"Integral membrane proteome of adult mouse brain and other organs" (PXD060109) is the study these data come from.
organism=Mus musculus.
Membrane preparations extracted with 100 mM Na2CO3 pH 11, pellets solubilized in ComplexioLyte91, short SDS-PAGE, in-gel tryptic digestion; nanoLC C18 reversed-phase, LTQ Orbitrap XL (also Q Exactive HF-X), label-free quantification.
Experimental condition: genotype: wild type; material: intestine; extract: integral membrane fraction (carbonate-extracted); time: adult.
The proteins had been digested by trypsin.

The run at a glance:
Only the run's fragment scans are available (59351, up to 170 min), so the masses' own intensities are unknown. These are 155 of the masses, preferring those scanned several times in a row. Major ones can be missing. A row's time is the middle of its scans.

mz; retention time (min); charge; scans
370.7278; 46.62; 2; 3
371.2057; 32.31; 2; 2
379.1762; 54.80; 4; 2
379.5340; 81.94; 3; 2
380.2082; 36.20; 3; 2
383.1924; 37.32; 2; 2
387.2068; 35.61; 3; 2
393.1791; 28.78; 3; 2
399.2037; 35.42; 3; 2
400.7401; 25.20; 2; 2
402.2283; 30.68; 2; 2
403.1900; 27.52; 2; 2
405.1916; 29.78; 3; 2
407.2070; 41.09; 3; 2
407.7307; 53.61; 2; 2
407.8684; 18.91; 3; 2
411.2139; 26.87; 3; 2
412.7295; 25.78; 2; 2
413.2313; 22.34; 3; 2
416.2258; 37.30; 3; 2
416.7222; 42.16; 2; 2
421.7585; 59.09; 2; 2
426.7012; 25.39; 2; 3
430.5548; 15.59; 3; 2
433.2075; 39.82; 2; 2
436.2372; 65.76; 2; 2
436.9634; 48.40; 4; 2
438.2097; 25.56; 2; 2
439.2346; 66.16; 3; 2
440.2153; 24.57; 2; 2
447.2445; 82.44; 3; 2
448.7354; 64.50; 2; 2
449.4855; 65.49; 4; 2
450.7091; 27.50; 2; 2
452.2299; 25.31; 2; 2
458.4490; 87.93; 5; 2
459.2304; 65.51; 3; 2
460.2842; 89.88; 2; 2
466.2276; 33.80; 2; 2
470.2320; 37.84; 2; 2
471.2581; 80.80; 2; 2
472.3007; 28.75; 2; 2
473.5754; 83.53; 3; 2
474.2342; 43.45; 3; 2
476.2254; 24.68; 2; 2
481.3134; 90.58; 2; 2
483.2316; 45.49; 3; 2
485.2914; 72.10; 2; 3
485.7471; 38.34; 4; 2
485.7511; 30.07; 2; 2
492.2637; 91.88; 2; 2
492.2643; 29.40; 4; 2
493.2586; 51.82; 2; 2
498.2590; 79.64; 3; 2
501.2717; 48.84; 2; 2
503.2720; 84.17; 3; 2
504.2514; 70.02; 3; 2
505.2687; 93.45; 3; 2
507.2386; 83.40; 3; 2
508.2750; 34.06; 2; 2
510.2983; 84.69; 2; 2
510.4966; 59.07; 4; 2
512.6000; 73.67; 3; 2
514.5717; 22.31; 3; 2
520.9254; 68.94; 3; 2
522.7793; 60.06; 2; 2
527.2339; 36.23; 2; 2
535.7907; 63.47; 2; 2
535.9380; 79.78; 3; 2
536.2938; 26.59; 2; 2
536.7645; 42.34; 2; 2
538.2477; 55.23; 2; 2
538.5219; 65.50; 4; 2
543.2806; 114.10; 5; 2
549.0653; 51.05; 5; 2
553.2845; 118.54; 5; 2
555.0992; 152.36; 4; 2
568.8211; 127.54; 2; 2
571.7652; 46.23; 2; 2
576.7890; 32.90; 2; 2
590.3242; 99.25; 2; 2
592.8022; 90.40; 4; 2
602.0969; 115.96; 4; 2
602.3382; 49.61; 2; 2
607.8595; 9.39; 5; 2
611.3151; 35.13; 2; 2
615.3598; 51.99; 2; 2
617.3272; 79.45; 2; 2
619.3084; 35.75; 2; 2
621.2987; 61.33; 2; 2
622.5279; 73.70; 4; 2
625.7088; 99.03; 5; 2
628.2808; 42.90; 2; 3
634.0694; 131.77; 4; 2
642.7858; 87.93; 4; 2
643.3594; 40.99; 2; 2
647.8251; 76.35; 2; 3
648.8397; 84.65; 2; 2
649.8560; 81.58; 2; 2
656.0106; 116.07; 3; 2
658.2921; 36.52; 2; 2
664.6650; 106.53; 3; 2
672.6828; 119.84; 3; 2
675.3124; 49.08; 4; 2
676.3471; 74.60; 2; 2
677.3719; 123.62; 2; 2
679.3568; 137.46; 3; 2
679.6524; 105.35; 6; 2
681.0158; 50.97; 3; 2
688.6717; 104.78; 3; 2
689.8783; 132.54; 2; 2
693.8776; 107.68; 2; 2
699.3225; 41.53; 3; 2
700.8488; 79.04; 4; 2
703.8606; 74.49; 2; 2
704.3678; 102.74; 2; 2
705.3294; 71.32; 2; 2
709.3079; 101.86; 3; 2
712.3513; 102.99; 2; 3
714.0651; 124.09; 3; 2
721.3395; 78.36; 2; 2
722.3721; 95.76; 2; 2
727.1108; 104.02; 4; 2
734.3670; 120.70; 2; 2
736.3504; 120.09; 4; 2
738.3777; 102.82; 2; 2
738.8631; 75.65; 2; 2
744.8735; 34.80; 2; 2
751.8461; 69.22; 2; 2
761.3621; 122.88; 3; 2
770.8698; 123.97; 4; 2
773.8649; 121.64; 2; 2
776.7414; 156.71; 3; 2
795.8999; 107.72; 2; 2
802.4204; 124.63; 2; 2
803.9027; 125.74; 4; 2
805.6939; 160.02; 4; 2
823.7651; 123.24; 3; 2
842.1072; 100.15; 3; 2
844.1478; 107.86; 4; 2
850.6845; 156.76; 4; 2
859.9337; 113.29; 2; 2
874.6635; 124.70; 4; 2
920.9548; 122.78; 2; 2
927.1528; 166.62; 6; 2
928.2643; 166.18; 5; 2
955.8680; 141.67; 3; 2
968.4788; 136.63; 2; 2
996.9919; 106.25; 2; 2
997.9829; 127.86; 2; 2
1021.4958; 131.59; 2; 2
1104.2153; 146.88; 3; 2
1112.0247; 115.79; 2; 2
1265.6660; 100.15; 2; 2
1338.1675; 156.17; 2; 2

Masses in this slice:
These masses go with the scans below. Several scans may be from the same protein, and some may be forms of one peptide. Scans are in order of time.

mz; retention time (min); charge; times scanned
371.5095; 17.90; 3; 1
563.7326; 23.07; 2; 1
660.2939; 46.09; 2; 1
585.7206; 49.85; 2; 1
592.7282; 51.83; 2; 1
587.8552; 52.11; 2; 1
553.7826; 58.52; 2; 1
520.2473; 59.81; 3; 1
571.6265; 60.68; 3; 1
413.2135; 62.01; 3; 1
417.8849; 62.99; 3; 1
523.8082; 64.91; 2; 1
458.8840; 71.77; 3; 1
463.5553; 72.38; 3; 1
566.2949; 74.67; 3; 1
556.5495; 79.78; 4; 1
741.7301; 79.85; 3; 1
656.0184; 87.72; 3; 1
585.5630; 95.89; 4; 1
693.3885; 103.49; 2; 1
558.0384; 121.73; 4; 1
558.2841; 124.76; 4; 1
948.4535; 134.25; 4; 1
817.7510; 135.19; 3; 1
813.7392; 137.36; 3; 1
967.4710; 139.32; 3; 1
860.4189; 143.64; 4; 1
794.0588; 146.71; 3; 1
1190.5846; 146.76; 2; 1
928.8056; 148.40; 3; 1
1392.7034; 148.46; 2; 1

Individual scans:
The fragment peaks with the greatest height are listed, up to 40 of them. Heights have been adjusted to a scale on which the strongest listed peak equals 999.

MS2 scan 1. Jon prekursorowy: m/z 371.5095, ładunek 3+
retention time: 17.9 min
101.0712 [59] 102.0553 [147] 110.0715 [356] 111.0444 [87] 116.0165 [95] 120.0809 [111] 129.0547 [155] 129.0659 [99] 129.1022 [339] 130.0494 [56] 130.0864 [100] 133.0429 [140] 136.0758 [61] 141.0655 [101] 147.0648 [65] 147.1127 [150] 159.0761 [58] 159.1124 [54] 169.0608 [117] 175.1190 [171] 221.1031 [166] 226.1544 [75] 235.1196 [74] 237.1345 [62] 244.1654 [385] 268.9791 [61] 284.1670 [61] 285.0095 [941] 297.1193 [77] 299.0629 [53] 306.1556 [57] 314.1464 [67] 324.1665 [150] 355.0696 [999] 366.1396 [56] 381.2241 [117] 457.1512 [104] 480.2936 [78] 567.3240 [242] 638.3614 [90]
Assignments: a1 = 101.0712; imm(E) = 102.0553; imm(H) = 110.0715; y1-H2O = 129.1022; y1-NH3 = 130.0864; imm(C(cam)) = 133.0429; y1 = 147.1127; b2-NH3 = 169.0608; y2-H2O = 226.1544; y2 = 244.1654; y5++ = 284.1670; b3-H2O = 297.1193; int. SVH-H2O = 306.1556; int. SVH = 324.1665; y3 = 381.2241; b4-H2O = 457.1512; y4 = 480.2936; y5 = 567.3240; y6 = 638.3614
Best candidate: QGEC(cam)ASVHPK
Estimated probability: 0.99
Protein: Semaphorin-4B (Sema4b, Q62179)

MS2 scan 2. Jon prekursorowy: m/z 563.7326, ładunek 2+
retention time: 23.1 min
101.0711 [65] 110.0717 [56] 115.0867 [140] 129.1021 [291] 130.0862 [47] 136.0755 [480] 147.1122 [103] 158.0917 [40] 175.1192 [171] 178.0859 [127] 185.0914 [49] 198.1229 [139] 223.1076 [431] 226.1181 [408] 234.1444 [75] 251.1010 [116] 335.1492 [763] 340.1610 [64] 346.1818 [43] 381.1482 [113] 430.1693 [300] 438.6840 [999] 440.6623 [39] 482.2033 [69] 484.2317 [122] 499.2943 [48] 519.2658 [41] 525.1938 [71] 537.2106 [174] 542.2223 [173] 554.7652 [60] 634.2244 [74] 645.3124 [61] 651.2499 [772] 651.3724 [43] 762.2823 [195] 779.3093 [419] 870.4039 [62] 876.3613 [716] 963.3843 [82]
Assignments: imm(Q) = 101.0711; imm(Y) = 136.0755; y1-NH3 = 158.0917; y1 = 175.1192; int. SP = 185.0914; int. PQ-CO = 198.1229; a2 = 223.1076; int. PQ = 226.1181; b2 = 251.1010; y2 = 335.1492; int. PQN = 340.1610; y6-H2O++ = 381.1482; y7-NH3++ = 430.1693; y7++ = 438.6840; y8++ = 482.2033; y4 = 537.2106; int. PQNSD = 542.2223; y5-NH3 = 634.2244; y5 = 651.2499; y6-NH3 = 762.2823; y6 = 779.3093; y7 = 876.3613; y8 = 963.3843
Best candidate: YSPQNSDC(cam)R
Estimated probability: 0.99
Protein: Caspase recruitment domain-containing protein 19 (Card19, Q9D1I2)

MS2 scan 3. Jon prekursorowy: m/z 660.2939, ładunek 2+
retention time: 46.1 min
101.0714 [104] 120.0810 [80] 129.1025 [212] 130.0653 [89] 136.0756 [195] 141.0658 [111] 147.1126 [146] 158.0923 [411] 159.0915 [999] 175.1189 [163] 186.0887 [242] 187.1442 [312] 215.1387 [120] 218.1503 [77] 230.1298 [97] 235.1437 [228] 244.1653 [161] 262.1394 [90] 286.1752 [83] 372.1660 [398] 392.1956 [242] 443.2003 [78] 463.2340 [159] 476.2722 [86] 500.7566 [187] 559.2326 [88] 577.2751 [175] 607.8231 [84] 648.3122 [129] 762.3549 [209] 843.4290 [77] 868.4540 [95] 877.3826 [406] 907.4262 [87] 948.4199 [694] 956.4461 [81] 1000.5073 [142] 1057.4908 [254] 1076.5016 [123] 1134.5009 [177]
Assignments: y1-H2O = 129.1025; y1 = 147.1126; a2 = 158.0923; imm(W) = 159.0915; b2 = 186.0887; y2 = 218.1503; b3 = 372.1660; y3 = 392.1956; b4 = 443.2003; y4 = 463.2340; y5 = 577.2751; y6 = 648.3122; y7 = 762.3549; y8 = 877.3826; y9 = 948.4199; y10 = 1134.5009
Best candidate: NAWADNANAC(pam)AK
Estimated probability: 0.90
Protein: Phosphatidylinositol-3-phosphatase SAC1 (Sacm1l, Q9EP69)

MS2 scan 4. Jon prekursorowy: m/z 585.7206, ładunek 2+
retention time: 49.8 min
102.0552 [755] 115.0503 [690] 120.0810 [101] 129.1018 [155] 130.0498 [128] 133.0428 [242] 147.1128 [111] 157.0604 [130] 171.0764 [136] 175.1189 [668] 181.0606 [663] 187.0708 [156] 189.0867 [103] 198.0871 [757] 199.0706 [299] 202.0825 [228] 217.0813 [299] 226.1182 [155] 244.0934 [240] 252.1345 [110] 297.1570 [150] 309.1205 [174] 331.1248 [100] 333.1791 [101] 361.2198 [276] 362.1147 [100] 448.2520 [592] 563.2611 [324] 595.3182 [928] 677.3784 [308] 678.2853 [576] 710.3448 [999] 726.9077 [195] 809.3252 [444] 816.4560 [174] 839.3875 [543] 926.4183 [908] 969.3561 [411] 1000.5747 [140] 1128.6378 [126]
Assignments: imm(C(cam)) = 133.0428; y1 = 175.1189; b2 = 202.0825; b3 = 362.1147; y4 = 563.2611; y5 = 678.2853; y6 = 809.3252; y7 = 969.3561
Best candidate: SNC(cam)MDC(cam)LDR
Estimated probability: 0.99
Protein: Phosphatidylinositol-3-phosphatase SAC1 (Sacm1l, Q9EP69)
Another precursor seems to contribute: GGESEDFSSVR (2+), giving b2 = 115.0503; b3 = 244.0934; b4 = 331.1248; y3 = 361.2198; y4 = 448.2520; y5 = 595.3182; y6 = 710.3448; y7 = 839.3875; y8 = 926.4183

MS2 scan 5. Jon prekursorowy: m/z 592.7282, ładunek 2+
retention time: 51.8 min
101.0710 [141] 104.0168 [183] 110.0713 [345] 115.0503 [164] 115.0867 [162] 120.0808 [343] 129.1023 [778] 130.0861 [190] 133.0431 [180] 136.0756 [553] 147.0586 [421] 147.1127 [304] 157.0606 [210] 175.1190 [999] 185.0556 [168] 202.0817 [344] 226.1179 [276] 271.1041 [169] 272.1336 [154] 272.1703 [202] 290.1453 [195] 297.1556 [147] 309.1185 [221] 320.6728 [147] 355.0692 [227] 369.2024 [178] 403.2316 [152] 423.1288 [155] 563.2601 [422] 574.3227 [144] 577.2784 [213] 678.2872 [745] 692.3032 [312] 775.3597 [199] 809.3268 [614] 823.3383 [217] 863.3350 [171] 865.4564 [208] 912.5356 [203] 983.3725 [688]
Assignments: nothing assigned
Best candidate: unassigned

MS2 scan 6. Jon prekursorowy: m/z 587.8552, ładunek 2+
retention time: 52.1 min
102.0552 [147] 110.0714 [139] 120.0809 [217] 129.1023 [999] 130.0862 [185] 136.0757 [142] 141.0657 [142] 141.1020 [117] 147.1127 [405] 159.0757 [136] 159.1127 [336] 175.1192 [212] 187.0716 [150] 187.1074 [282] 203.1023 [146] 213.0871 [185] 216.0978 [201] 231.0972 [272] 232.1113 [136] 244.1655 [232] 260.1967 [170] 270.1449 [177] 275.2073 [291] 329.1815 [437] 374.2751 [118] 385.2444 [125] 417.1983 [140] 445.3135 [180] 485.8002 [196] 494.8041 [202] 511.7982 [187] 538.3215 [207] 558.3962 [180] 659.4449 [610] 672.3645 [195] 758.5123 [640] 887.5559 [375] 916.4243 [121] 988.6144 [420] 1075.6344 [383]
Assignments: imm(E) = 102.0552; y1-H2O = 129.1023; y1-NH3 = 130.0862; y1 = 147.1127; a2 = 159.1127; b2 = 187.1074; int. TE-CO = 203.1023; int. TE-H2O = 213.0871; int. TE = 231.0972; b3-H2O = 270.1449; y2 = 275.2073; y3 = 374.2751; int. VTLA = 385.2444; b4 = 417.1983; y4 = 445.3135; y9-H2O++ = 485.8002; y9++ = 494.8041; y10++ = 538.3215; y5 = 558.3962; y6 = 659.4449; y7 = 758.5123; y8 = 887.5559; y10 = 1075.6344
Best candidate: VSTEVTLAVKK
Estimated probability: 0.99
Protein: Phosphatidylinositol-3-phosphatase SAC1 (Sacm1l, Q9EP69)

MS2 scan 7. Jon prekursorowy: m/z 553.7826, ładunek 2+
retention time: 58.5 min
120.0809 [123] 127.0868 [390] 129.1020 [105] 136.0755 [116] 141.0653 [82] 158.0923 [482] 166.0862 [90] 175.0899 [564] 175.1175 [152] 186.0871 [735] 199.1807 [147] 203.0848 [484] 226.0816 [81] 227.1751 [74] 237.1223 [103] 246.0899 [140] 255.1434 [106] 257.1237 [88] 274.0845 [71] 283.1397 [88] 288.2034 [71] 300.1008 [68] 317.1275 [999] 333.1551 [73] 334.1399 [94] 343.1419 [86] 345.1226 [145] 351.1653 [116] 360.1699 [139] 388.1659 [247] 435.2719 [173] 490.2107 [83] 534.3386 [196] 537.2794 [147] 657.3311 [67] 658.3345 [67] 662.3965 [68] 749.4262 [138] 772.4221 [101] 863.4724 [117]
Assignments: imm(F) = 120.0809; y1-NH3 = 158.0923; y1 = 175.1175; b2-H2O = 226.0816; y2 = 288.2034; y3 = 435.2719; y4 = 534.3386; y5 = 662.3965; y6 = 749.4262; y7 = 863.4724
Best candidate: ENNSQVFLR
Estimated probability: 0.99
Protein: Organic solute transporter subunit beta (Slc51b, Q80WK2)

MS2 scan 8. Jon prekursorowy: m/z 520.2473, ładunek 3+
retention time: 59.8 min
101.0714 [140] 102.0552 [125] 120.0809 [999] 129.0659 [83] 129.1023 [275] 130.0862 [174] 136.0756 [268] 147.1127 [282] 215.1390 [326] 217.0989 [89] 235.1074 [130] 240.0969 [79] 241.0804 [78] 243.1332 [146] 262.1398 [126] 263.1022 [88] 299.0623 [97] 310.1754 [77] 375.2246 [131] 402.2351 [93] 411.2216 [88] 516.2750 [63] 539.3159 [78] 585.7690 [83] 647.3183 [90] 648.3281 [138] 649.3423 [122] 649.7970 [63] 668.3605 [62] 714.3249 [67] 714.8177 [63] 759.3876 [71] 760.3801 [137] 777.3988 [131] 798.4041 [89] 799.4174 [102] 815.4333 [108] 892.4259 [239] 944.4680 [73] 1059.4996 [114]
Assignments: imm(Q) = 101.0714; imm(E) = 102.0552; imm(F) = 120.0809; y1-H2O = 129.1023; y1-NH3 = 130.0862; imm(Y) = 136.0756; y1 = 147.1127; a2 = 215.1390; b2 = 243.1332; y2 = 310.1754; y3 = 411.2216; y4 = 539.3159; y9-NH3++ = 585.7690; y10-H2O++ = 649.7970; y5 = 668.3605; y11-H2O++ = 714.3249; y11-NH3++ = 714.8177; y6-NH3 = 798.4041; y6 = 815.4333; y7 = 944.4680; y8 = 1059.4996
Best candidate: LEEQDEFEKTYK
Estimated probability: 0.99
Protein: Phosphatidylinositol-3-phosphatase SAC1 (Sacm1l, Q9EP69)

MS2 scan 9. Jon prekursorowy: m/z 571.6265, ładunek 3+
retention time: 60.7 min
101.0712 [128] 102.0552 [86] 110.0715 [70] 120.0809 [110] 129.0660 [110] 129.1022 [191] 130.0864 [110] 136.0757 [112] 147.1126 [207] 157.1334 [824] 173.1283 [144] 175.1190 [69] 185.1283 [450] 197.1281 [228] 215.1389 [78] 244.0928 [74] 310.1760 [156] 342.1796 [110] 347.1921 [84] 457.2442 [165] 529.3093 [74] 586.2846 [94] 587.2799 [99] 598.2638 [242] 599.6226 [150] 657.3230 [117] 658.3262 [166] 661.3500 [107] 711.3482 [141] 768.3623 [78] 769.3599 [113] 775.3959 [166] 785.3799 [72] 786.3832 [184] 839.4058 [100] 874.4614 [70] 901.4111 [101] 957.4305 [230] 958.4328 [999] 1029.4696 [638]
Assignments: imm(Q) = 101.0712; imm(E) = 102.0552; imm(H) = 110.0715; y1-H2O = 129.1022; y1-NH3 = 130.0864; y1 = 147.1126; y3 = 347.1921; b5 = 598.2638; y7 = 661.3500; b6 = 711.3482; y8 = 775.3959; b7 = 839.4058; y9 = 874.4614
Best candidate: AHLM(ox)EIQVNGGTVAEK
Estimated probability: 0.90
Protein: Large ribosomal subunit protein uL3 (Rpl3, P27659)
Another precursor seems to contribute: LAGDQAEFYK (2+), giving b2 = 185.1283; y2 = 310.1760; y3 = 457.2442; y4 = 586.2846; y5 = 657.3230; y6 = 785.3799; y8 = 957.4305

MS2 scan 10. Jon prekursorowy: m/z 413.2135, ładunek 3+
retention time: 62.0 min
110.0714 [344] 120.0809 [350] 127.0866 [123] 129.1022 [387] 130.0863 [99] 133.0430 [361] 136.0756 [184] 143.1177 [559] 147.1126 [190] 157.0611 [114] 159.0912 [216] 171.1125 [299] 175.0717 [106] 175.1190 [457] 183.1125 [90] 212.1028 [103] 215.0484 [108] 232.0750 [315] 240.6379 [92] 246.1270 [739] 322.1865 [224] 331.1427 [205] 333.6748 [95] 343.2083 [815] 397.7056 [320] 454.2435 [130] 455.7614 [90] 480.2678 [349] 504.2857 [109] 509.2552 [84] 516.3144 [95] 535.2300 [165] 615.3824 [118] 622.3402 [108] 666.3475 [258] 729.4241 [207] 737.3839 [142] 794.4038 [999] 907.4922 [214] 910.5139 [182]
Assignments: imm(H) = 110.0714; imm(C(cam)) = 133.0430; a2 = 143.1177; imm(W) = 159.0912; b2 = 171.1125; y1 = 175.1190; int. AC(cam) = 232.0750; y4++ = 240.6379; b3 = 331.1427; y5++ = 333.6748; y3 = 343.2083; y7++ = 397.7056; y8++ = 454.2435; y4 = 480.2678; y5 = 666.3475; y6 = 737.3839; y7 = 794.4038; y8 = 907.4922
Best candidate: VAC(cam)IGAWHPAR
Estimated probability: 0.99
Protein: Large ribosomal subunit protein uL3 (Rpl3, P27659) (or a close relative)

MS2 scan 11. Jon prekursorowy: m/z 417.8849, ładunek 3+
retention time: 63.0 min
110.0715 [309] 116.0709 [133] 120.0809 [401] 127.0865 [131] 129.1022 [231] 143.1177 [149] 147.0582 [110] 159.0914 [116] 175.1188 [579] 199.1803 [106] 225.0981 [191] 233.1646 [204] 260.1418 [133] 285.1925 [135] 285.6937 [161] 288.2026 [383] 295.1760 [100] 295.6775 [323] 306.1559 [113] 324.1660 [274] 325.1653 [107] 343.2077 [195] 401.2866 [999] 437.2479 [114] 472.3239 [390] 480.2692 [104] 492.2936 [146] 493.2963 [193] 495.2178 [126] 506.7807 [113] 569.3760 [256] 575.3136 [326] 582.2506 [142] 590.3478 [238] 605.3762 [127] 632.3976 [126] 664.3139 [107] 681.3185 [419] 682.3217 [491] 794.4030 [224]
Assignments: imm(H) = 110.0715; a2 = 143.1177; imm(W) = 159.0914; y1 = 175.1188; y5-NH3++ = 325.1653; y3 = 343.2077; y4 = 480.2692; y7 = 794.4030
Best candidate: VAC(pam)IGAWHPAR
Estimated probability: 0.35
Protein: Large ribosomal subunit protein uL3 (Rpl3, P27659) (or a close relative), if the peptide is right

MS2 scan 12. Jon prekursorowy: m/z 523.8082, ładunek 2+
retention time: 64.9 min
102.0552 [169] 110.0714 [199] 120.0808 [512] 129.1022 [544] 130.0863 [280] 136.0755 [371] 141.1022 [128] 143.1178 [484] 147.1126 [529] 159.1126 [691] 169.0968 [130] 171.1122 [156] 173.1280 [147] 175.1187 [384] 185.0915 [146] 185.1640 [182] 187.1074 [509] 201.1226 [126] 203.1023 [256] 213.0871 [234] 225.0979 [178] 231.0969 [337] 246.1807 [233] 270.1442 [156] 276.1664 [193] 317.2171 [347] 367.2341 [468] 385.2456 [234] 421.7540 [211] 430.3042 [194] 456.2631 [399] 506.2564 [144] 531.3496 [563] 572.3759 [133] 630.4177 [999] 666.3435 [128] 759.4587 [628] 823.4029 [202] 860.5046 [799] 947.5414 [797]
Relative to scan 6, this peptide measures about 128.09 Da lighter. Recurring here: scan 6's b2 and y1. Shifted by that mass: that scan's y3 to 246.1807 (y2 here), y4 to 317.2171 (y3 here), y5 to 430.3042 (y4 here), y6 to 531.3496 (y5 here), y7 to 630.4177 (y6 here).
Assignments: imm(E) = 102.0552; y1-H2O = 129.1022; y1-NH3 = 130.0863; int. AV-CO = 143.1178; y1 = 147.1126; a2 = 159.1126; b2-H2O = 169.0968; int. AV = 171.1122; int. VT-CO = 173.1280; b2 = 187.1074; int. VT = 201.1226; int. TE-CO = 203.1023; int. TE-H2O = 213.0871; int. TE = 231.0969; y2 = 246.1807; b3-H2O = 270.1442; y3 = 317.2171; int. VTLA = 385.2456; y8-H2O++ = 421.7540; y4 = 430.3042; y5 = 531.3496; y6 = 630.4177; y7 = 759.4587; y8 = 860.5046; y9 = 947.5414
Best candidate: VSTEVTLAVK
Estimated probability: 0.99
Protein: Phosphatidylinositol-3-phosphatase SAC1 (Sacm1l, Q9EP69)

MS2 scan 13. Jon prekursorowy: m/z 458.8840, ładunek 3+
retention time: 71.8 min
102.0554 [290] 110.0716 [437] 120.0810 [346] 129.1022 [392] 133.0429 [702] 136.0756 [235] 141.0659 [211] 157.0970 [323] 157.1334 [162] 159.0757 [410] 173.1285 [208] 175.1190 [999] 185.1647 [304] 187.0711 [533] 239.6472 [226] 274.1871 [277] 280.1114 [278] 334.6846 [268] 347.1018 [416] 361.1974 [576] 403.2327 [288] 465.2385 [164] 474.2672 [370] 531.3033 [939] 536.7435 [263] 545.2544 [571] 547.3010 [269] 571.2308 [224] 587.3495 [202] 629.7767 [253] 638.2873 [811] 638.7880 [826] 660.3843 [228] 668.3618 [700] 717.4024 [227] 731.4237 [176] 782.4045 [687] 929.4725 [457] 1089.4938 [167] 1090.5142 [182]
Assignments: imm(E) = 102.0554; imm(H) = 110.0716; imm(F) = 120.0810; a2 = 129.1022; imm(C(cam)) = 133.0429; b2 = 157.0970; int. GE-CO = 159.0757; y1 = 175.1190; int. GE = 187.0711; y5++ = 334.6846; int. GEC(cam) = 347.1018; y2 = 361.1974; y7++ = 465.2385; y4 = 531.3033; y8-NH3++ = 536.7435; y8++ = 545.2544; y10-NH3++ = 629.7767; y10++ = 638.2873; y10++ M+1 = 638.7880; y5 = 668.3618; y6 = 782.4045; y7 = 929.4725; y8 = 1089.4938
Best candidate: VGEC(cam)FNHAVWR
Estimated probability: 0.99
Protein: Phosphatidylinositol-3-phosphatase SAC1 (Sacm1l, Q9EP69)

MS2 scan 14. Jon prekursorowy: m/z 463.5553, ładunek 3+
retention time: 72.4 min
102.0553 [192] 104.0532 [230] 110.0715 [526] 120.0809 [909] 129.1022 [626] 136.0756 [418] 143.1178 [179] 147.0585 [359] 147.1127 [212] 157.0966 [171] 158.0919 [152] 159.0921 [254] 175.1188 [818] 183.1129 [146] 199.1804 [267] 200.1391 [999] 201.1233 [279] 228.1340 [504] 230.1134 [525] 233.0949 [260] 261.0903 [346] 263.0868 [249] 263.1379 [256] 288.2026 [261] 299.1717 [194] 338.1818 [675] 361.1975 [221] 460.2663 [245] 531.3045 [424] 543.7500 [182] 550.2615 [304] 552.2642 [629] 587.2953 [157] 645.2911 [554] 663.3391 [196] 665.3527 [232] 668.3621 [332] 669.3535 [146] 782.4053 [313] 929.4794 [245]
Relative to scan 13, this peptide measures about 14.01 Da heavier. Shared peaks include scan 13's b2, y1, y2, y4, y5, y6 and y7. Moved by the same mass, divided by the ion's charge: that scan's y8++ to 552.2642, y10++ to 645.2911.
Assignments: imm(E) = 102.0553; imm(H) = 110.0715; imm(F) = 120.0809; a2 = 129.1022; b2 = 157.0966; y1-NH3 = 158.0919; imm(W) = 159.0921; y1 = 175.1188; y2 = 361.1975; y3 = 460.2663; y4 = 531.3045; y8-NH3++ = 543.7500; y8++ = 552.2642; y10++ = 645.2911; y5 = 668.3621; y6 = 782.4053; y7 = 929.4794
Best candidate: VGEC(pam)FNHAVWR
Estimated probability: 0.90
Protein: Phosphatidylinositol-3-phosphatase SAC1 (Sacm1l, Q9EP69)

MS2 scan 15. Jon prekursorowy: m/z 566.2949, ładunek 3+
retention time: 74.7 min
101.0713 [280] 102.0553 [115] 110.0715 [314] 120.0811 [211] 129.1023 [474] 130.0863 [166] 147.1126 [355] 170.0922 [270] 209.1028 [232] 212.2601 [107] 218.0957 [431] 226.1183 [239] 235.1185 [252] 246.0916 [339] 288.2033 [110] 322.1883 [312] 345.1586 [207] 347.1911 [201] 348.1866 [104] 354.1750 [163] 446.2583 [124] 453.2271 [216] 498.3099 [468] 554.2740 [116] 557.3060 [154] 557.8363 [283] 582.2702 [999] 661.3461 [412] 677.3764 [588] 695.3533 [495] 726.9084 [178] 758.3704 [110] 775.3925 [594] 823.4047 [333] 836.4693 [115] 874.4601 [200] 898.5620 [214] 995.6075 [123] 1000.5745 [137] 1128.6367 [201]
Against scan 9, this peptide measures about 15.99 Da lighter. Shared peaks include that scan's y1, y3, y7, y8 and y9. Moved by the same mass: that scan's b5 to 582.2702, b6 to 695.3533, b7 to 823.4047.
Assignments: imm(Q) = 101.0713; imm(E) = 102.0553; imm(H) = 110.0715; y1-H2O = 129.1023; y1-NH3 = 130.0863; y1 = 147.1126; b2 = 209.1028; b3 = 322.1883; y3 = 347.1911; y4 = 446.2583; b4 = 453.2271; a5 = 554.2740; b5 = 582.2702; y7 = 661.3461; b6 = 695.3533; y8-NH3 = 758.3704; y8 = 775.3925; b7 = 823.4047; y9 = 874.4601
Best candidate: AHLMEIQVNGGTVAEK
Estimated probability: 0.99
Protein: Large ribosomal subunit protein uL3 (Rpl3, P27659)

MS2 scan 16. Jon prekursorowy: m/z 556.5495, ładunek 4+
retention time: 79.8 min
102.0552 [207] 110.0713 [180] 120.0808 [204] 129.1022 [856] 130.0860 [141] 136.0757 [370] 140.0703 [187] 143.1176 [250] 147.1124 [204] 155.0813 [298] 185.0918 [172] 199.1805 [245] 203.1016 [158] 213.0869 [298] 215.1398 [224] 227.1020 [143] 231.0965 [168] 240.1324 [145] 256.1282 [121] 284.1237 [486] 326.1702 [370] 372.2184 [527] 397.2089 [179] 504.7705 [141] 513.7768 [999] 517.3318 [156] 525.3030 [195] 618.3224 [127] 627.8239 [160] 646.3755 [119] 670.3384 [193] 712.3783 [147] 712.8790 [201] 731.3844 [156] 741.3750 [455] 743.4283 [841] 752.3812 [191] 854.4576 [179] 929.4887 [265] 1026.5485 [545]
Assignments: a1 = 102.0552; y1-H2O = 129.1022; y1-NH3 = 130.0860; y1 = 147.1124; int. PG = 155.0813; a2 = 203.1016; b2-H2O = 213.0869; int. TL = 215.1398; int. EP = 227.1020; b2 = 231.0965; int. PGE = 284.1237; b3-H2O = 326.1702; y6++ = 372.2184; int. PDLA = 397.2089; y9-H2O++ = 504.7705; y9++ = 513.7768; y4 = 517.3318; y5 = 646.3755; y6 = 743.4283; y7-H2O = 854.4576; y8 = 929.4887; y9 = 1026.5485
Best candidate: ETLISEKPDLAPGEPELKEK
Estimated probability: 0.90
Protein: Organic solute transporter subunit beta (Slc51b, Q80WK2)

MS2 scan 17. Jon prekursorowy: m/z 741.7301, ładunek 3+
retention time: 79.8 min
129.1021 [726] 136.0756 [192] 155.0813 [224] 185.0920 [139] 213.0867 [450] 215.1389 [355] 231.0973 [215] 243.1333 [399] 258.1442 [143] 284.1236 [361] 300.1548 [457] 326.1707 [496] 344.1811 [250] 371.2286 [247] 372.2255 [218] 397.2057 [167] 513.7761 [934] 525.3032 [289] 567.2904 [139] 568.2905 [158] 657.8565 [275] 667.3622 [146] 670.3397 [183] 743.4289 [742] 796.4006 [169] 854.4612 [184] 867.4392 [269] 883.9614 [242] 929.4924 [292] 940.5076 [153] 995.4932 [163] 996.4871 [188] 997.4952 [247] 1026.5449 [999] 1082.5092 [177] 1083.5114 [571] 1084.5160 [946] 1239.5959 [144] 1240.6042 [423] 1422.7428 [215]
Same neutral mass as scan 16, at another charge and at about the same time. Shared peaks include scan 16's b2, y6, y8, y9 and y9++.
Assignments: y1-H2O = 129.1021; int. PG = 155.0813; b2-H2O = 213.0867; int. TL = 215.1389; b2 = 231.0973; int. EL = 243.1333; y2-H2O = 258.1442; int. PGE = 284.1236; int. DLA = 300.1548; b3-H2O = 326.1707; b3 = 344.1811; int. ELK = 371.2286; int. PDLA = 397.2057; y9++ = 513.7761; y6 = 743.4289; y7-H2O = 854.4612; y16++ = 883.9614; y8 = 929.4924; y17++ = 940.5076; b9-NH3 = 996.4871; y9 = 1026.5449; y13 = 1422.7428
Best candidate: ETLISEKPDLAPGEPELKEK
Estimated probability: 0.90
Protein: Organic solute transporter subunit beta (Slc51b, Q80WK2)

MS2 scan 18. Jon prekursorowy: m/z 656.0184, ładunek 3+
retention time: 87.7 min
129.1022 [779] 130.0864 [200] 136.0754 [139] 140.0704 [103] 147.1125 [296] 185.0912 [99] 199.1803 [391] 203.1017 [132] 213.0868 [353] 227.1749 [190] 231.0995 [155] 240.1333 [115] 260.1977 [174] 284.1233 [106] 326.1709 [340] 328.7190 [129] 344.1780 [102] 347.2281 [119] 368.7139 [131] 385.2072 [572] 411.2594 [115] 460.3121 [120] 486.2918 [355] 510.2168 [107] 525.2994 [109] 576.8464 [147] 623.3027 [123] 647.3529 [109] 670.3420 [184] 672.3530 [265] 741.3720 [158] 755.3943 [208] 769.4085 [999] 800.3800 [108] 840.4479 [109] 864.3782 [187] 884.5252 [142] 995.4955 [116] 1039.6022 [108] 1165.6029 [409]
Relative to scan 17, the neutral mass is about 257.14 Da lighter. Recurring here: that scan's b2 and b3. Moved by the same mass, divided by the ion's charge: that scan's y6 to 486.2918 (y4 here), y8 to 672.3530 (y6 here), y9 to 769.4085 (y7 here), y9++ to 385.2072 (y7++ here), y13 to 1165.6029 (y11 here).
Assignments: y1-H2O = 129.1022; y1-NH3 = 130.0864; y1 = 147.1125; int. LI-CO = 199.1803; a2 = 203.1017; b2-H2O = 213.0868; int. LI = 227.1749; b2 = 231.0995; y2 = 260.1977; int. PGE = 284.1233; b3-H2O = 326.1709; b3 = 344.1780; y7++ = 385.2072; y4 = 486.2918; int. PGEPE = 510.2168; int. PGEPEL = 623.3027; y12++ = 647.3529; y6 = 672.3530; y14++ = 755.3943; y7 = 769.4085; y8 = 840.4479; b9-H2O = 995.4955; y11 = 1165.6029
Best candidate: ETLISEKPDLAPGEPELK
Estimated probability: 0.99
Protein: Organic solute transporter subunit beta (Slc51b, Q80WK2)

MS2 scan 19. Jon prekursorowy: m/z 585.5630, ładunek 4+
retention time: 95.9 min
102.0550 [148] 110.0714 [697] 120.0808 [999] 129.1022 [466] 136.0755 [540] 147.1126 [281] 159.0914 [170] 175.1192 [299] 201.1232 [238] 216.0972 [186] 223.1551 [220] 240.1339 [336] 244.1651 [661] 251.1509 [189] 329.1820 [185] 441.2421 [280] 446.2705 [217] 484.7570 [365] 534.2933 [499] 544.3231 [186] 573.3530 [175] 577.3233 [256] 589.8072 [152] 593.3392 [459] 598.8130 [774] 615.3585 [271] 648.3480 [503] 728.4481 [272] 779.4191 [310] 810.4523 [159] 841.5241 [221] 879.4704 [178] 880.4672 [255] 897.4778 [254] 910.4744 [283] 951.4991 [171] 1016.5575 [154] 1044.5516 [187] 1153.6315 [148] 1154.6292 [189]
Assignments: imm(E) = 102.0550; imm(F) = 120.0808; y1 = 175.1192; int. LS = 201.1232; int. SIQ = 329.1820; y7++ = 441.2421; y8++ = 484.7570; y9++ = 534.2933; y10-H2O++ = 589.8072; y10++ = 598.8130; y11++ = 648.3480; b7 = 810.4523; b8-H2O = 879.4704; b8 = 897.4778; a9 = 1016.5575; b9 = 1044.5516
Best candidate: RPLSIQDSFVEVSPVC(cam)PRPR
Estimated probability: 0.90
Protein: Semaphorin-4B (Sema4b, Q62179)

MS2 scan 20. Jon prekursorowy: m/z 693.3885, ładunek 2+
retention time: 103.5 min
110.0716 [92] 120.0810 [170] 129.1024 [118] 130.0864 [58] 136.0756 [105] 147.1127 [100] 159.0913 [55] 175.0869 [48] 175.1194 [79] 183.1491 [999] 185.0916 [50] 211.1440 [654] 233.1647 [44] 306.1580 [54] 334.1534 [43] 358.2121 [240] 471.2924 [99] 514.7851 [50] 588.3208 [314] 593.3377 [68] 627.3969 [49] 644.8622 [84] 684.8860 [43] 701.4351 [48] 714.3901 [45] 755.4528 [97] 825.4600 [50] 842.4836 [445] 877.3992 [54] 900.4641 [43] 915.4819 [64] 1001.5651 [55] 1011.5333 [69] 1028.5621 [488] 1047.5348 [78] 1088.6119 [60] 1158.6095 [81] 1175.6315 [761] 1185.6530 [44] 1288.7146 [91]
Assignments: imm(F) = 120.0810; y1-H2O = 129.1024; y1-NH3 = 130.0864; y1 = 147.1127; imm(W) = 159.0913; a2 = 183.1491; b2 = 211.1440; int. FW-CO = 306.1580; int. FW = 334.1534; b3 = 358.2121; y4 = 471.2924; y8++ = 514.7851; y9++ = 588.3208; y5 = 627.3969; y10++ = 644.8622; y6 = 755.4528; y7-NH3 = 825.4600; y7 = 842.4836; b7 = 915.4819; y8-NH3 = 1011.5333; y8 = 1028.5621; y9-NH3 = 1158.6095; y9 = 1175.6315; y10 = 1288.7146
Best candidate: PIFWSQRPNLK
Estimated probability: 0.99
Protein: Phosphatidylinositol-3-phosphatase SAC1 (Sacm1l, Q9EP69)

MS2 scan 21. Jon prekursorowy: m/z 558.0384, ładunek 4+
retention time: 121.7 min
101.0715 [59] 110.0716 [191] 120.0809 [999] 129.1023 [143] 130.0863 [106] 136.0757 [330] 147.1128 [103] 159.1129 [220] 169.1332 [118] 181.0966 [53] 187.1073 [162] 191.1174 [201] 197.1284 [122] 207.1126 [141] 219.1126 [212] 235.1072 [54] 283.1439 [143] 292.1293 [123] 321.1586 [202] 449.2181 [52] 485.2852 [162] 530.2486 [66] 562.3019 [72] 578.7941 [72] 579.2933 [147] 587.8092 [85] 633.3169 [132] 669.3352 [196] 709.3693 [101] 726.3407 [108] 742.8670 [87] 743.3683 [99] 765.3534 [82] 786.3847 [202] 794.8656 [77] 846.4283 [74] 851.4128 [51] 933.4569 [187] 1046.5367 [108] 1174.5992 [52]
Assignments: imm(H) = 110.0716; imm(F) = 120.0809; y1-H2O = 129.1023; y1-NH3 = 130.0863; y1 = 147.1128; int. PV-CO = 169.1332; y2-NH3 = 187.1073; a2 = 191.1174; int. PV = 197.1284; b2 = 219.1126; y14+++ = 530.2486; y17+++ = 633.3169; y13++ = 726.3407; y7 = 765.3534; y14++ = 794.8656; y15++ = 851.4128
Best candidate: FALPVLHGFITMHSC(cam)SINGK
Estimated probability: 0.90
Protein: Phosphatidylinositol-3-phosphatase SAC1 (Sacm1l, Q9EP69)

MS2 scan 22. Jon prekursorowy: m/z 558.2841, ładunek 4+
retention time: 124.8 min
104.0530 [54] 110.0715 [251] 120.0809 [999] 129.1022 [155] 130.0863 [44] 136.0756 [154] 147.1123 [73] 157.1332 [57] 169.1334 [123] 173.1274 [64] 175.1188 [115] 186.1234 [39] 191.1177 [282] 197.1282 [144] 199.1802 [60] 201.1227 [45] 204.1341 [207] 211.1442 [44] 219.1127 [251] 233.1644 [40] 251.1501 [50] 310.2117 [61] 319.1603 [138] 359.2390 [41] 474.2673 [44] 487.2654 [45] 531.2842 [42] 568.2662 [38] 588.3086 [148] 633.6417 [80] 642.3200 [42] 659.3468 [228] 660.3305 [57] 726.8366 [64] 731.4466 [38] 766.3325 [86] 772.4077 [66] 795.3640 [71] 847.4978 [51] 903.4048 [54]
Compared with scan 21, the neutral mass is about 0.98 Da heavier. Shared peaks include scan 21's b2 and y1. Shifted by that mass, divided by the ion's charge: that scan's y7 to 766.3325, y13++ to 726.8366, y14++ to 795.3640, y17+++ to 633.6417.
Assignments: imm(M) = 104.0530; imm(H) = 110.0715; imm(F) = 120.0809; y1-H2O = 129.1022; y1-NH3 = 130.0863; y1 = 147.1123; int. PV-CO = 169.1334; int. SI-CO = 173.1274; y2-H2O = 186.1234; a2 = 191.1177; int. PV = 197.1282; int. SI = 201.1227; y2 = 204.1341; int. LP = 211.1442; b2 = 219.1127; int. LH = 251.1501; int. LPV = 310.2117; y3 = 319.1603; y15+++ = 568.2662; y17+++ = 633.6417; y13++ = 726.8366; y7 = 766.3325; y14++ = 795.3640; y8 = 903.4048
Best candidate: FALPVLHGFITMHSC(cam)SIN(deam)GK
Estimated probability: 0.99
Protein: Phosphatidylinositol-3-phosphatase SAC1 (Sacm1l, Q9EP69)

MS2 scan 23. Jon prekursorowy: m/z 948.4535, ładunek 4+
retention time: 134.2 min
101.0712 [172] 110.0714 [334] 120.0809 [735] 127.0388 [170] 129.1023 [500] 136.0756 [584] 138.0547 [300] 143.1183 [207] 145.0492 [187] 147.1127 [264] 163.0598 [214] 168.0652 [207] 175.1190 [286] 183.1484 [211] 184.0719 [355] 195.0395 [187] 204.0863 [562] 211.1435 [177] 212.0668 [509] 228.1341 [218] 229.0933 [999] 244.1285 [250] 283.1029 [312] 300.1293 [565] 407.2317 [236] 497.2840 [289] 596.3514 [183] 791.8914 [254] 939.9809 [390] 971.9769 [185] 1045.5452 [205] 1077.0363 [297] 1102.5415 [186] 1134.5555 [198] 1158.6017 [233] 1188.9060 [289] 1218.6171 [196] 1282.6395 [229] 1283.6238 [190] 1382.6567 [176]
Assignments: imm(H) = 110.0714; imm(F) = 120.0809; y1-H2O = 129.1023; imm(Y) = 136.0756; y1 = 147.1127; int. PL-CO = 183.1484; int. PL = 211.1435; b2-NH3 = 212.0668; int. IN = 228.1341; b2 = 229.0933; int. DK = 244.1285; b3-NH3 = 283.1029; b3 = 300.1293; y3 = 407.2317; y13++ = 791.8914; y17++ = 971.9769; y19++ = 1077.0363; y11 = 1282.6395
Best candidate: NNASTDYDLSDKSINPLGGFVHYGEVTNDFIM(ox)LK
Estimated probability: 0.60
Protein: Large ribosomal subunit protein uL3 (Rpl3, P27659), if the peptide is right

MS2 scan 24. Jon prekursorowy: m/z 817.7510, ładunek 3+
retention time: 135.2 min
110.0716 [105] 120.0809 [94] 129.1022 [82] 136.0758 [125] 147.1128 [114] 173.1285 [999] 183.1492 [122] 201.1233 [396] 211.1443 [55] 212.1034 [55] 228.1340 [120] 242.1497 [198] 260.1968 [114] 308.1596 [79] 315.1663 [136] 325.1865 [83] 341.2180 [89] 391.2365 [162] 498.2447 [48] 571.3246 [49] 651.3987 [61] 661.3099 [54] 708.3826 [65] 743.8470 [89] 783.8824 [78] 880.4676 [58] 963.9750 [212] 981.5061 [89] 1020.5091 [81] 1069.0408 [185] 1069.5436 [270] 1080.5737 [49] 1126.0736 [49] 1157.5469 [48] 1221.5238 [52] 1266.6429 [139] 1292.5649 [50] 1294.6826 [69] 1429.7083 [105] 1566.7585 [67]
Assignments: imm(H) = 110.0716; imm(F) = 120.0809; y1-H2O = 129.1022; imm(Y) = 136.0758; y1 = 147.1128; a2 = 173.1285; int. PL-CO = 183.1492; b2 = 201.1233; int. PL = 211.1443; int. NP = 212.1034; int. IN = 228.1340; y2 = 260.1968; b3 = 315.1663; int. INP = 325.1865; y3 = 391.2365; int. PLGGFV = 571.3246; y5 = 651.3987; y13++ = 783.8824; y7 = 880.4676; y17++ = 963.9750; y8 = 981.5061; y18++ = 1020.5091; y19++ = 1069.0408; y19++ M+1 = 1069.5436; y9 = 1080.5737; y20++ = 1126.0736; y11 = 1266.6429; y12 = 1429.7083; y13 = 1566.7585
Best candidate: SINPLGGFVHYGEVTNDFIMLK
Estimated probability: 0.99
Protein: Large ribosomal subunit protein uL3 (Rpl3, P27659)

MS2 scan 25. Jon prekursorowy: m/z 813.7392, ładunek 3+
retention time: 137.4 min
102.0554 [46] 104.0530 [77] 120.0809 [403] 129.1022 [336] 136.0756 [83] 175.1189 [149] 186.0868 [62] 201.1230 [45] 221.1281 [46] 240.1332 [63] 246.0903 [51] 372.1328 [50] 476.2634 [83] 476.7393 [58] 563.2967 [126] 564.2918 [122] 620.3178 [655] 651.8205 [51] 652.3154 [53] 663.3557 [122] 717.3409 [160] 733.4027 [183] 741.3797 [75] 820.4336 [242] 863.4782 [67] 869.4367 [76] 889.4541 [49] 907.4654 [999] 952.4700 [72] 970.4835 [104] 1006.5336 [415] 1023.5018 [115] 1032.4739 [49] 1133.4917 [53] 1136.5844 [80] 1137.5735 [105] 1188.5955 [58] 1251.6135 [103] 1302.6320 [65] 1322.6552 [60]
Assignments: imm(E) = 102.0554; imm(M) = 104.0530; imm(F) = 120.0809; y1 = 175.1189; int. AN = 186.0868; int. SL = 201.1230; int. NM = 246.0903; y4 = 476.2634; b9-H2O++ = 476.7393; y5 = 563.2967; y6 = 620.3178; b12++ = 651.8205; b13++ = 717.3409; y7 = 733.4027; b7 = 741.3797; y8 = 820.4336; b8 = 869.4367; y9-H2O = 889.4541; y9 = 907.4654; b9-H2O = 952.4700; b9 = 970.4835; y10 = 1006.5336; y11 = 1137.5735; b11 = 1188.5955; y12 = 1251.6135; b12 = 1302.6320; y13 = 1322.6552
Best candidate: GSEKPLEQTFANMVSSLGSGMIR
Estimated probability: 0.99
Protein: Phosphatidylinositol-3-phosphatase SAC1 (Sacm1l, Q9EP69)
Another precursor seems to contribute: TKGEPC(cam)DPTFILGC(cam)APC(cam)NVIC(cam)SIVFQNR (4+), giving y4 = 564.2918; y5 = 663.3557; y7 = 863.4782; y8 = 1023.5018; b10 = 1133.4917; y9 = 1136.5844

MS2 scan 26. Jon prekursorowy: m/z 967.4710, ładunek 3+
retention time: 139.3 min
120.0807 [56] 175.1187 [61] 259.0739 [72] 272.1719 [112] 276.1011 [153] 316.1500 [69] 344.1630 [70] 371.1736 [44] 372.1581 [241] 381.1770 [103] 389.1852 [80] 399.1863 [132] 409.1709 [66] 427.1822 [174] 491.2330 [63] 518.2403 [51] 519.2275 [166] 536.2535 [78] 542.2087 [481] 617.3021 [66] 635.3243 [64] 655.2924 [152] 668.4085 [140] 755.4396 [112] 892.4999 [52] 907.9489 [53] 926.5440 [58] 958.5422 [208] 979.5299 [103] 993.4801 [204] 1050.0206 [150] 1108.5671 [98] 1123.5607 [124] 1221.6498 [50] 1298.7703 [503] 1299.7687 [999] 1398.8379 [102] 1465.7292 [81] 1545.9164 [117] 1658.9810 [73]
Assignments: imm(F) = 120.0807; y1 = 175.1187; y2 = 272.1719; int. DSI = 316.1500; a4 = 399.1863; b4-H2O = 409.1709; b4 = 427.1822; b5 = 542.2087; b6 = 655.2924; y6 = 668.4085; y7 = 755.4396; y8 = 892.4999; y16++ = 907.9489; y9 = 979.5299; y18++ = 993.4801; y19++ = 1050.0206; y10 = 1108.5671; y20++ = 1123.5607; y11 = 1221.6498; y13 = 1465.7292
Best candidate: (pyro)-QDSIDLFLGNYSVDELESHSPLSVPR
Estimated probability: 0.99
Protein: Phosphatidylinositol-3-phosphatase SAC1 (Sacm1l, Q9EP69)

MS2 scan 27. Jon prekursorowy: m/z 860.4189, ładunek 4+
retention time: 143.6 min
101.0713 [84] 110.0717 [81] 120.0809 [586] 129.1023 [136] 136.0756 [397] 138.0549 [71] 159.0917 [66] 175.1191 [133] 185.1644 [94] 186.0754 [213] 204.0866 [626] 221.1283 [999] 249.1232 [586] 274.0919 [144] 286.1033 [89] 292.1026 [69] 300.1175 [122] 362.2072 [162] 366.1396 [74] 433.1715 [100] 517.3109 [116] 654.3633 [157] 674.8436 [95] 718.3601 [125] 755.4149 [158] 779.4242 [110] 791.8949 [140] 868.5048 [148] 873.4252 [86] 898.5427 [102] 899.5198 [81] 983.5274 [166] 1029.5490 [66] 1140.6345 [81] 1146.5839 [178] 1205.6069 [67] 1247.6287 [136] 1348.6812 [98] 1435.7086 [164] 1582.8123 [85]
Assignments: imm(Q) = 101.0713; imm(H) = 110.0717; imm(F) = 120.0809; imm(Y) = 136.0756; y1 = 175.1191; a2 = 221.1283; b2 = 249.1232; b3 = 362.2072; y4 = 517.3109; y5 = 654.3633; y11++ = 674.8436; y12++ = 718.3601; y6 = 755.4149; y13++ = 791.8949; y7 = 868.5048; y14++ = 873.4252; y8 = 983.5274; b10 = 1140.6345; y9 = 1146.5839; y10 = 1247.6287; y11 = 1348.6812; y12 = 1435.7086
Best candidate: TFLAMLNHVLSM(ox)DGFYFSTTYDLTHTLQR
Estimated probability: 0.75
Could also be: TFLAM(ox)LNHVLSMDGFYFSTTYDLTHTLQR, 0.20
Positional isomers that this scan does not fully resolve.
Protein: Phosphatidylinositol-3-phosphatase SAC1 (Sacm1l, Q9EP69)

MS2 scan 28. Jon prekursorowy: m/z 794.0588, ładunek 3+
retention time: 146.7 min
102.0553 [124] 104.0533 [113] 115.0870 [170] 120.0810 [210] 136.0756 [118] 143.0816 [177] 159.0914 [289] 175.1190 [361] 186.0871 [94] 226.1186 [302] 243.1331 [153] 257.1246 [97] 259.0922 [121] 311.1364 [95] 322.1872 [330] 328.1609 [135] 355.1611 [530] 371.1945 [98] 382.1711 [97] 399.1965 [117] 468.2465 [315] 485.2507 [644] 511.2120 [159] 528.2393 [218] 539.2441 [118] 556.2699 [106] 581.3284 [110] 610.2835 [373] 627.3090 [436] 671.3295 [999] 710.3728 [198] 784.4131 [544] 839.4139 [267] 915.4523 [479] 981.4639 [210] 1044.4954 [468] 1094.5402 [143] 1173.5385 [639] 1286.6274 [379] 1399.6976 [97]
Assignments: imm(E) = 102.0553; imm(M) = 104.0533; a2 = 115.0870; imm(F) = 120.0810; imm(Y) = 136.0756; b2 = 143.0816; imm(W) = 159.0914; y1 = 175.1190; int. AN = 186.0871; int. PQ = 226.1186; int. EL = 243.1331; int. AAN = 257.1246; int. EE = 259.0922; b4-NH3 = 311.1364; y2 = 322.1872; b4 = 328.1609; int. PQE = 355.1611; int. QEL = 371.1945; b5-NH3 = 382.1711; b5 = 399.1965; int. PQEL = 468.2465; y3 = 485.2507; b6-NH3 = 511.2120; b6 = 528.2393; int. PQELL = 581.3284; b7-NH3 = 610.2835; b7 = 627.3090; y4 = 671.3295; int. PQELLE = 710.3728; y5 = 784.4131; y6 = 915.4523; b10 = 981.4639; y7 = 1044.4954; b11 = 1094.5402; y8 = 1173.5385; y9 = 1286.6274; y10 = 1399.6976
Best candidate: AAANAEVPQELLEEMLWYFR
Estimated probability: 0.99
Protein: Organic solute transporter subunit beta (Slc51b, Q80WK2)

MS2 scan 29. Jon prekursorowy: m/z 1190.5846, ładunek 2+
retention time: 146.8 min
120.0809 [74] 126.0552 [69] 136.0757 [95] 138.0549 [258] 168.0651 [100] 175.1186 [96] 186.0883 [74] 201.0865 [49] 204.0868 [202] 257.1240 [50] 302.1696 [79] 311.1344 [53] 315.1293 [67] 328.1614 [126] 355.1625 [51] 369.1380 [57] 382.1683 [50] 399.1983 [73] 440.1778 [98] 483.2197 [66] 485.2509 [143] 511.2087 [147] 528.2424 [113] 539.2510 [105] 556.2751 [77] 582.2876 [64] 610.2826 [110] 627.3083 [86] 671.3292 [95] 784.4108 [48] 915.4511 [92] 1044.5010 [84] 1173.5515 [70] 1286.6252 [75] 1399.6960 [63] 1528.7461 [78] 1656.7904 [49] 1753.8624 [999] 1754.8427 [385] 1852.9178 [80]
Same neutral mass as scan 28, in a different charge state and at about the same time. The peaks in common include that scan's y3, y4, y5, y6, y7, y8, y9 and y10.
Assignments: imm(F) = 120.0809; imm(Y) = 136.0757; y1 = 175.1186; int. AN = 186.0883; int. AE = 201.0865; int. AAN = 257.1240; b4-NH3 = 311.1344; int. NAE = 315.1293; b4 = 328.1614; int. PQE = 355.1625; b5-NH3 = 382.1683; b5 = 399.1983; y3 = 485.2509; b6-NH3 = 511.2087; b6 = 528.2424; b7-NH3 = 610.2826; b7 = 627.3083; y4 = 671.3292; y5 = 784.4108; y6 = 915.4511; y7 = 1044.5010; y8 = 1173.5515; y9 = 1286.6252; y10 = 1399.6960; y11 = 1528.7461; y12 = 1656.7904; y13 = 1753.8624; y14 = 1852.9178
Best candidate: AAANAEVPQELLEEMLWYFR
Estimated probability: 0.99
Protein: Organic solute transporter subunit beta (Slc51b, Q80WK2)

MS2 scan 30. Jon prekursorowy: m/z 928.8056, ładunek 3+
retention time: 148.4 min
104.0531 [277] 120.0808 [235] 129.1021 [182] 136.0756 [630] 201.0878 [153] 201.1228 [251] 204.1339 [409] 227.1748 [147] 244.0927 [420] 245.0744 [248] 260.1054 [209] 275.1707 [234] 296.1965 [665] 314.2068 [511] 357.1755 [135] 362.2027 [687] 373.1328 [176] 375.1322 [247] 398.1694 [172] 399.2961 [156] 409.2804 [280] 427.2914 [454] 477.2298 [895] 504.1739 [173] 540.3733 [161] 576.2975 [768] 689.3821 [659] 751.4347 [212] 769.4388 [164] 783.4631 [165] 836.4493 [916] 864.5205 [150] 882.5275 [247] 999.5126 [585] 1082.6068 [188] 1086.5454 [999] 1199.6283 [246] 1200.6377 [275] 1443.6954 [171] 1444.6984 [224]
Assignments: imm(M) = 104.0531; imm(F) = 120.0808; y1-H2O = 129.1021; imm(Y) = 136.0756; int. AE = 201.0878; b2 = 201.1228; y2 = 204.1339; int. IL = 227.1748; int. DQ = 244.0927; int. DE = 245.0744; int. MQ = 260.1054; y3 = 275.1707; b3-H2O = 296.1965; b3 = 314.2068; int. LDQ = 357.1755; y4 = 362.2027; int. QDE = 373.1328; int. MQD = 375.1322; int. SYF = 398.1694; a4 = 399.2961; b4-H2O = 409.2804; b4 = 427.2914; y5 = 477.2298; int. EMQD = 504.1739; b5 = 540.3733; y6 = 576.2975; y7 = 689.3821; b7 = 783.4631; y8 = 836.4493; b8-H2O = 864.5205; b8 = 882.5275; y9 = 999.5126; b10 = 1082.6068; y10 = 1086.5454; y11 = 1199.6283; y11 M+1 = 1200.6377; y13 = 1443.6954; y13 M+1 = 1444.6984
Best candidate: LSILLDQVAEMQDELSYFLVDSAGK
Estimated probability: 0.99
Protein: Phosphatidylinositol-3-phosphatase SAC1 (Sacm1l, Q9EP69)

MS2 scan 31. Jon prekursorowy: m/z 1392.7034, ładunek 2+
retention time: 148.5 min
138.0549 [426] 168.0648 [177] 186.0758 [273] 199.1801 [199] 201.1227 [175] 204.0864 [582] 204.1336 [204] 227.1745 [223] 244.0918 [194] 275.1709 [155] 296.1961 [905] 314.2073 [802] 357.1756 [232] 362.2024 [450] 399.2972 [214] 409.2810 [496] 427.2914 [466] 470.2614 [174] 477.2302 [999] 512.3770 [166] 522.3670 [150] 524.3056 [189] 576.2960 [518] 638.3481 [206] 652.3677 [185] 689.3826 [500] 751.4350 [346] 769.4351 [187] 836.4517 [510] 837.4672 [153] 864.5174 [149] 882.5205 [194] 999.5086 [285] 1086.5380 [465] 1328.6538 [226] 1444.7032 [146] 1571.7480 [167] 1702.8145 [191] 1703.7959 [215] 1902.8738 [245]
Same neutral mass as scan 30, at another charge and at about the same time. Recurring here: that scan's y3, y4, y5, y6, y7, y8, y9 and y10.
Assignments: int. IL-CO = 199.1801; b2 = 201.1227; y2 = 204.1336; int. IL = 227.1745; int. DQ = 244.0918; y3 = 275.1709; b3-H2O = 296.1961; b3 = 314.2073; int. LDQ = 357.1756; y4 = 362.2024; a4 = 399.2972; b4-H2O = 409.2810; b4 = 427.2914; int. LLDQ = 470.2614; y5 = 477.2302; b5-H2O = 522.3670; y6 = 576.2960; y7 = 689.3826; y8 = 836.4517; b8-H2O = 864.5174; b8 = 882.5205; y9 = 999.5086; y10 = 1086.5380; y12 = 1328.6538; y14 = 1571.7480; y15 = 1702.8145; y17 = 1902.8738
Best candidate: LSILLDQVAEMQDELSYFLVDSAGK
Estimated probability: 0.99
Protein: Phosphatidylinositol-3-phosphatase SAC1 (Sacm1l, Q9EP69)

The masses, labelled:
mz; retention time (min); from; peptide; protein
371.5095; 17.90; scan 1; QGEC(cam)ASVHPK; Sema4b
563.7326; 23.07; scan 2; YSPQNSDC(cam)R; Card19
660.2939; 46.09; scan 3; NAWADNANAC(pam)AK; Sacm1l
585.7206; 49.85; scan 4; SNC(cam)MDC(cam)LDR; Sacm1l
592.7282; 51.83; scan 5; unknown; -
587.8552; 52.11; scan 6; VSTEVTLAVKK; Sacm1l
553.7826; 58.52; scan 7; ENNSQVFLR; Slc51b
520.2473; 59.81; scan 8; LEEQDEFEKTYK; Sacm1l
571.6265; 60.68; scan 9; AHLM(ox)EIQVNGGTVAEK; Rpl3
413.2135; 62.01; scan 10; VAC(cam)IGAWHPAR; Rpl3 (or a close relative)
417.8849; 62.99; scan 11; VAC(pam)IGAWHPAR (only a guess); Rpl3 (or a close relative), if the peptide is right
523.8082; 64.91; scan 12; VSTEVTLAVK; Sacm1l
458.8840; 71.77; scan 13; VGEC(cam)FNHAVWR; Sacm1l
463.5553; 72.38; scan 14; VGEC(pam)FNHAVWR; Sacm1l
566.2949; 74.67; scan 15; AHLMEIQVNGGTVAEK; Rpl3
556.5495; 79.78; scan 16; ETLISEKPDLAPGEPELKEK; Slc51b
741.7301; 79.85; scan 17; ETLISEKPDLAPGEPELKEK; Slc51b
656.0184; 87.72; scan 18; ETLISEKPDLAPGEPELK; Slc51b
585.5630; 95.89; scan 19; RPLSIQDSFVEVSPVC(cam)PRPR; Sema4b
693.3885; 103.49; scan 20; PIFWSQRPNLK; Sacm1l
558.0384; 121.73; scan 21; FALPVLHGFITMHSC(cam)SINGK; Sacm1l
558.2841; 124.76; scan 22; FALPVLHGFITMHSC(cam)SIN(deam)GK; Sacm1l
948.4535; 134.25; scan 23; NNASTDYDLSDKSINPLGGFVHYGEVTNDFIM(ox)LK (uncertain); Rpl3, if the peptide is right
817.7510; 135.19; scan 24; SINPLGGFVHYGEVTNDFIMLK; Rpl3
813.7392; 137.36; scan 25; GSEKPLEQTFANMVSSLGSGMIR; Sacm1l
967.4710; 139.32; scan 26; (pyro)-QDSIDLFLGNYSVDELESHSPLSVPR; Sacm1l
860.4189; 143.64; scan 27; TFLAMLNHVLSM(ox)DGFYFSTTYDLTHTLQR (site uncertain); Sacm1l
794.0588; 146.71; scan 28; AAANAEVPQELLEEMLWYFR; Slc51b
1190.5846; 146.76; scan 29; AAANAEVPQELLEEMLWYFR; Slc51b
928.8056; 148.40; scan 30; LSILLDQVAEMQDELSYFLVDSAGK; Sacm1l
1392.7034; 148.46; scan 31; LSILLDQVAEMQDELSYFLVDSAGK; Sacm1l

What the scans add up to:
- Scans 1 and 19: 2 peptides of Semaphorin-4B (Sema4b, Q62179). These scans cover residues 736-745 and 792-811 of its 823 residues.
- Scans 3, 4, 6, 8, 12, 13, 14, 20, 21, 22, 25, 26, 27, 30 and 31: 12 peptides of Phosphatidylinositol-3-phosphatase SAC1 (Sacm1l, Q9EP69). These scans cover residues 36-46, 81-91, 117-145, 185-204, 261-271, 312-334, 352-376, 387-395, 424-447 and 492-517 of its 587 residues.
- Scans 7, 16, 17, 18, 28 and 29: 4 peptides of Organic solute transporter subunit beta (Slc51b, Q80WK2). These scans cover residues 8-27 and 85-113 of its 128 residues.
- Scans 9, 10, 15 and 24: 3 peptides of Large ribosomal subunit protein uL3 (Rpl3, P27659). These scans cover residues 178-193, 251-261 and 313-334 of its 403 residues. 1 of the peptides could also come from a close relative. Scans 11 and 23 may belong here too.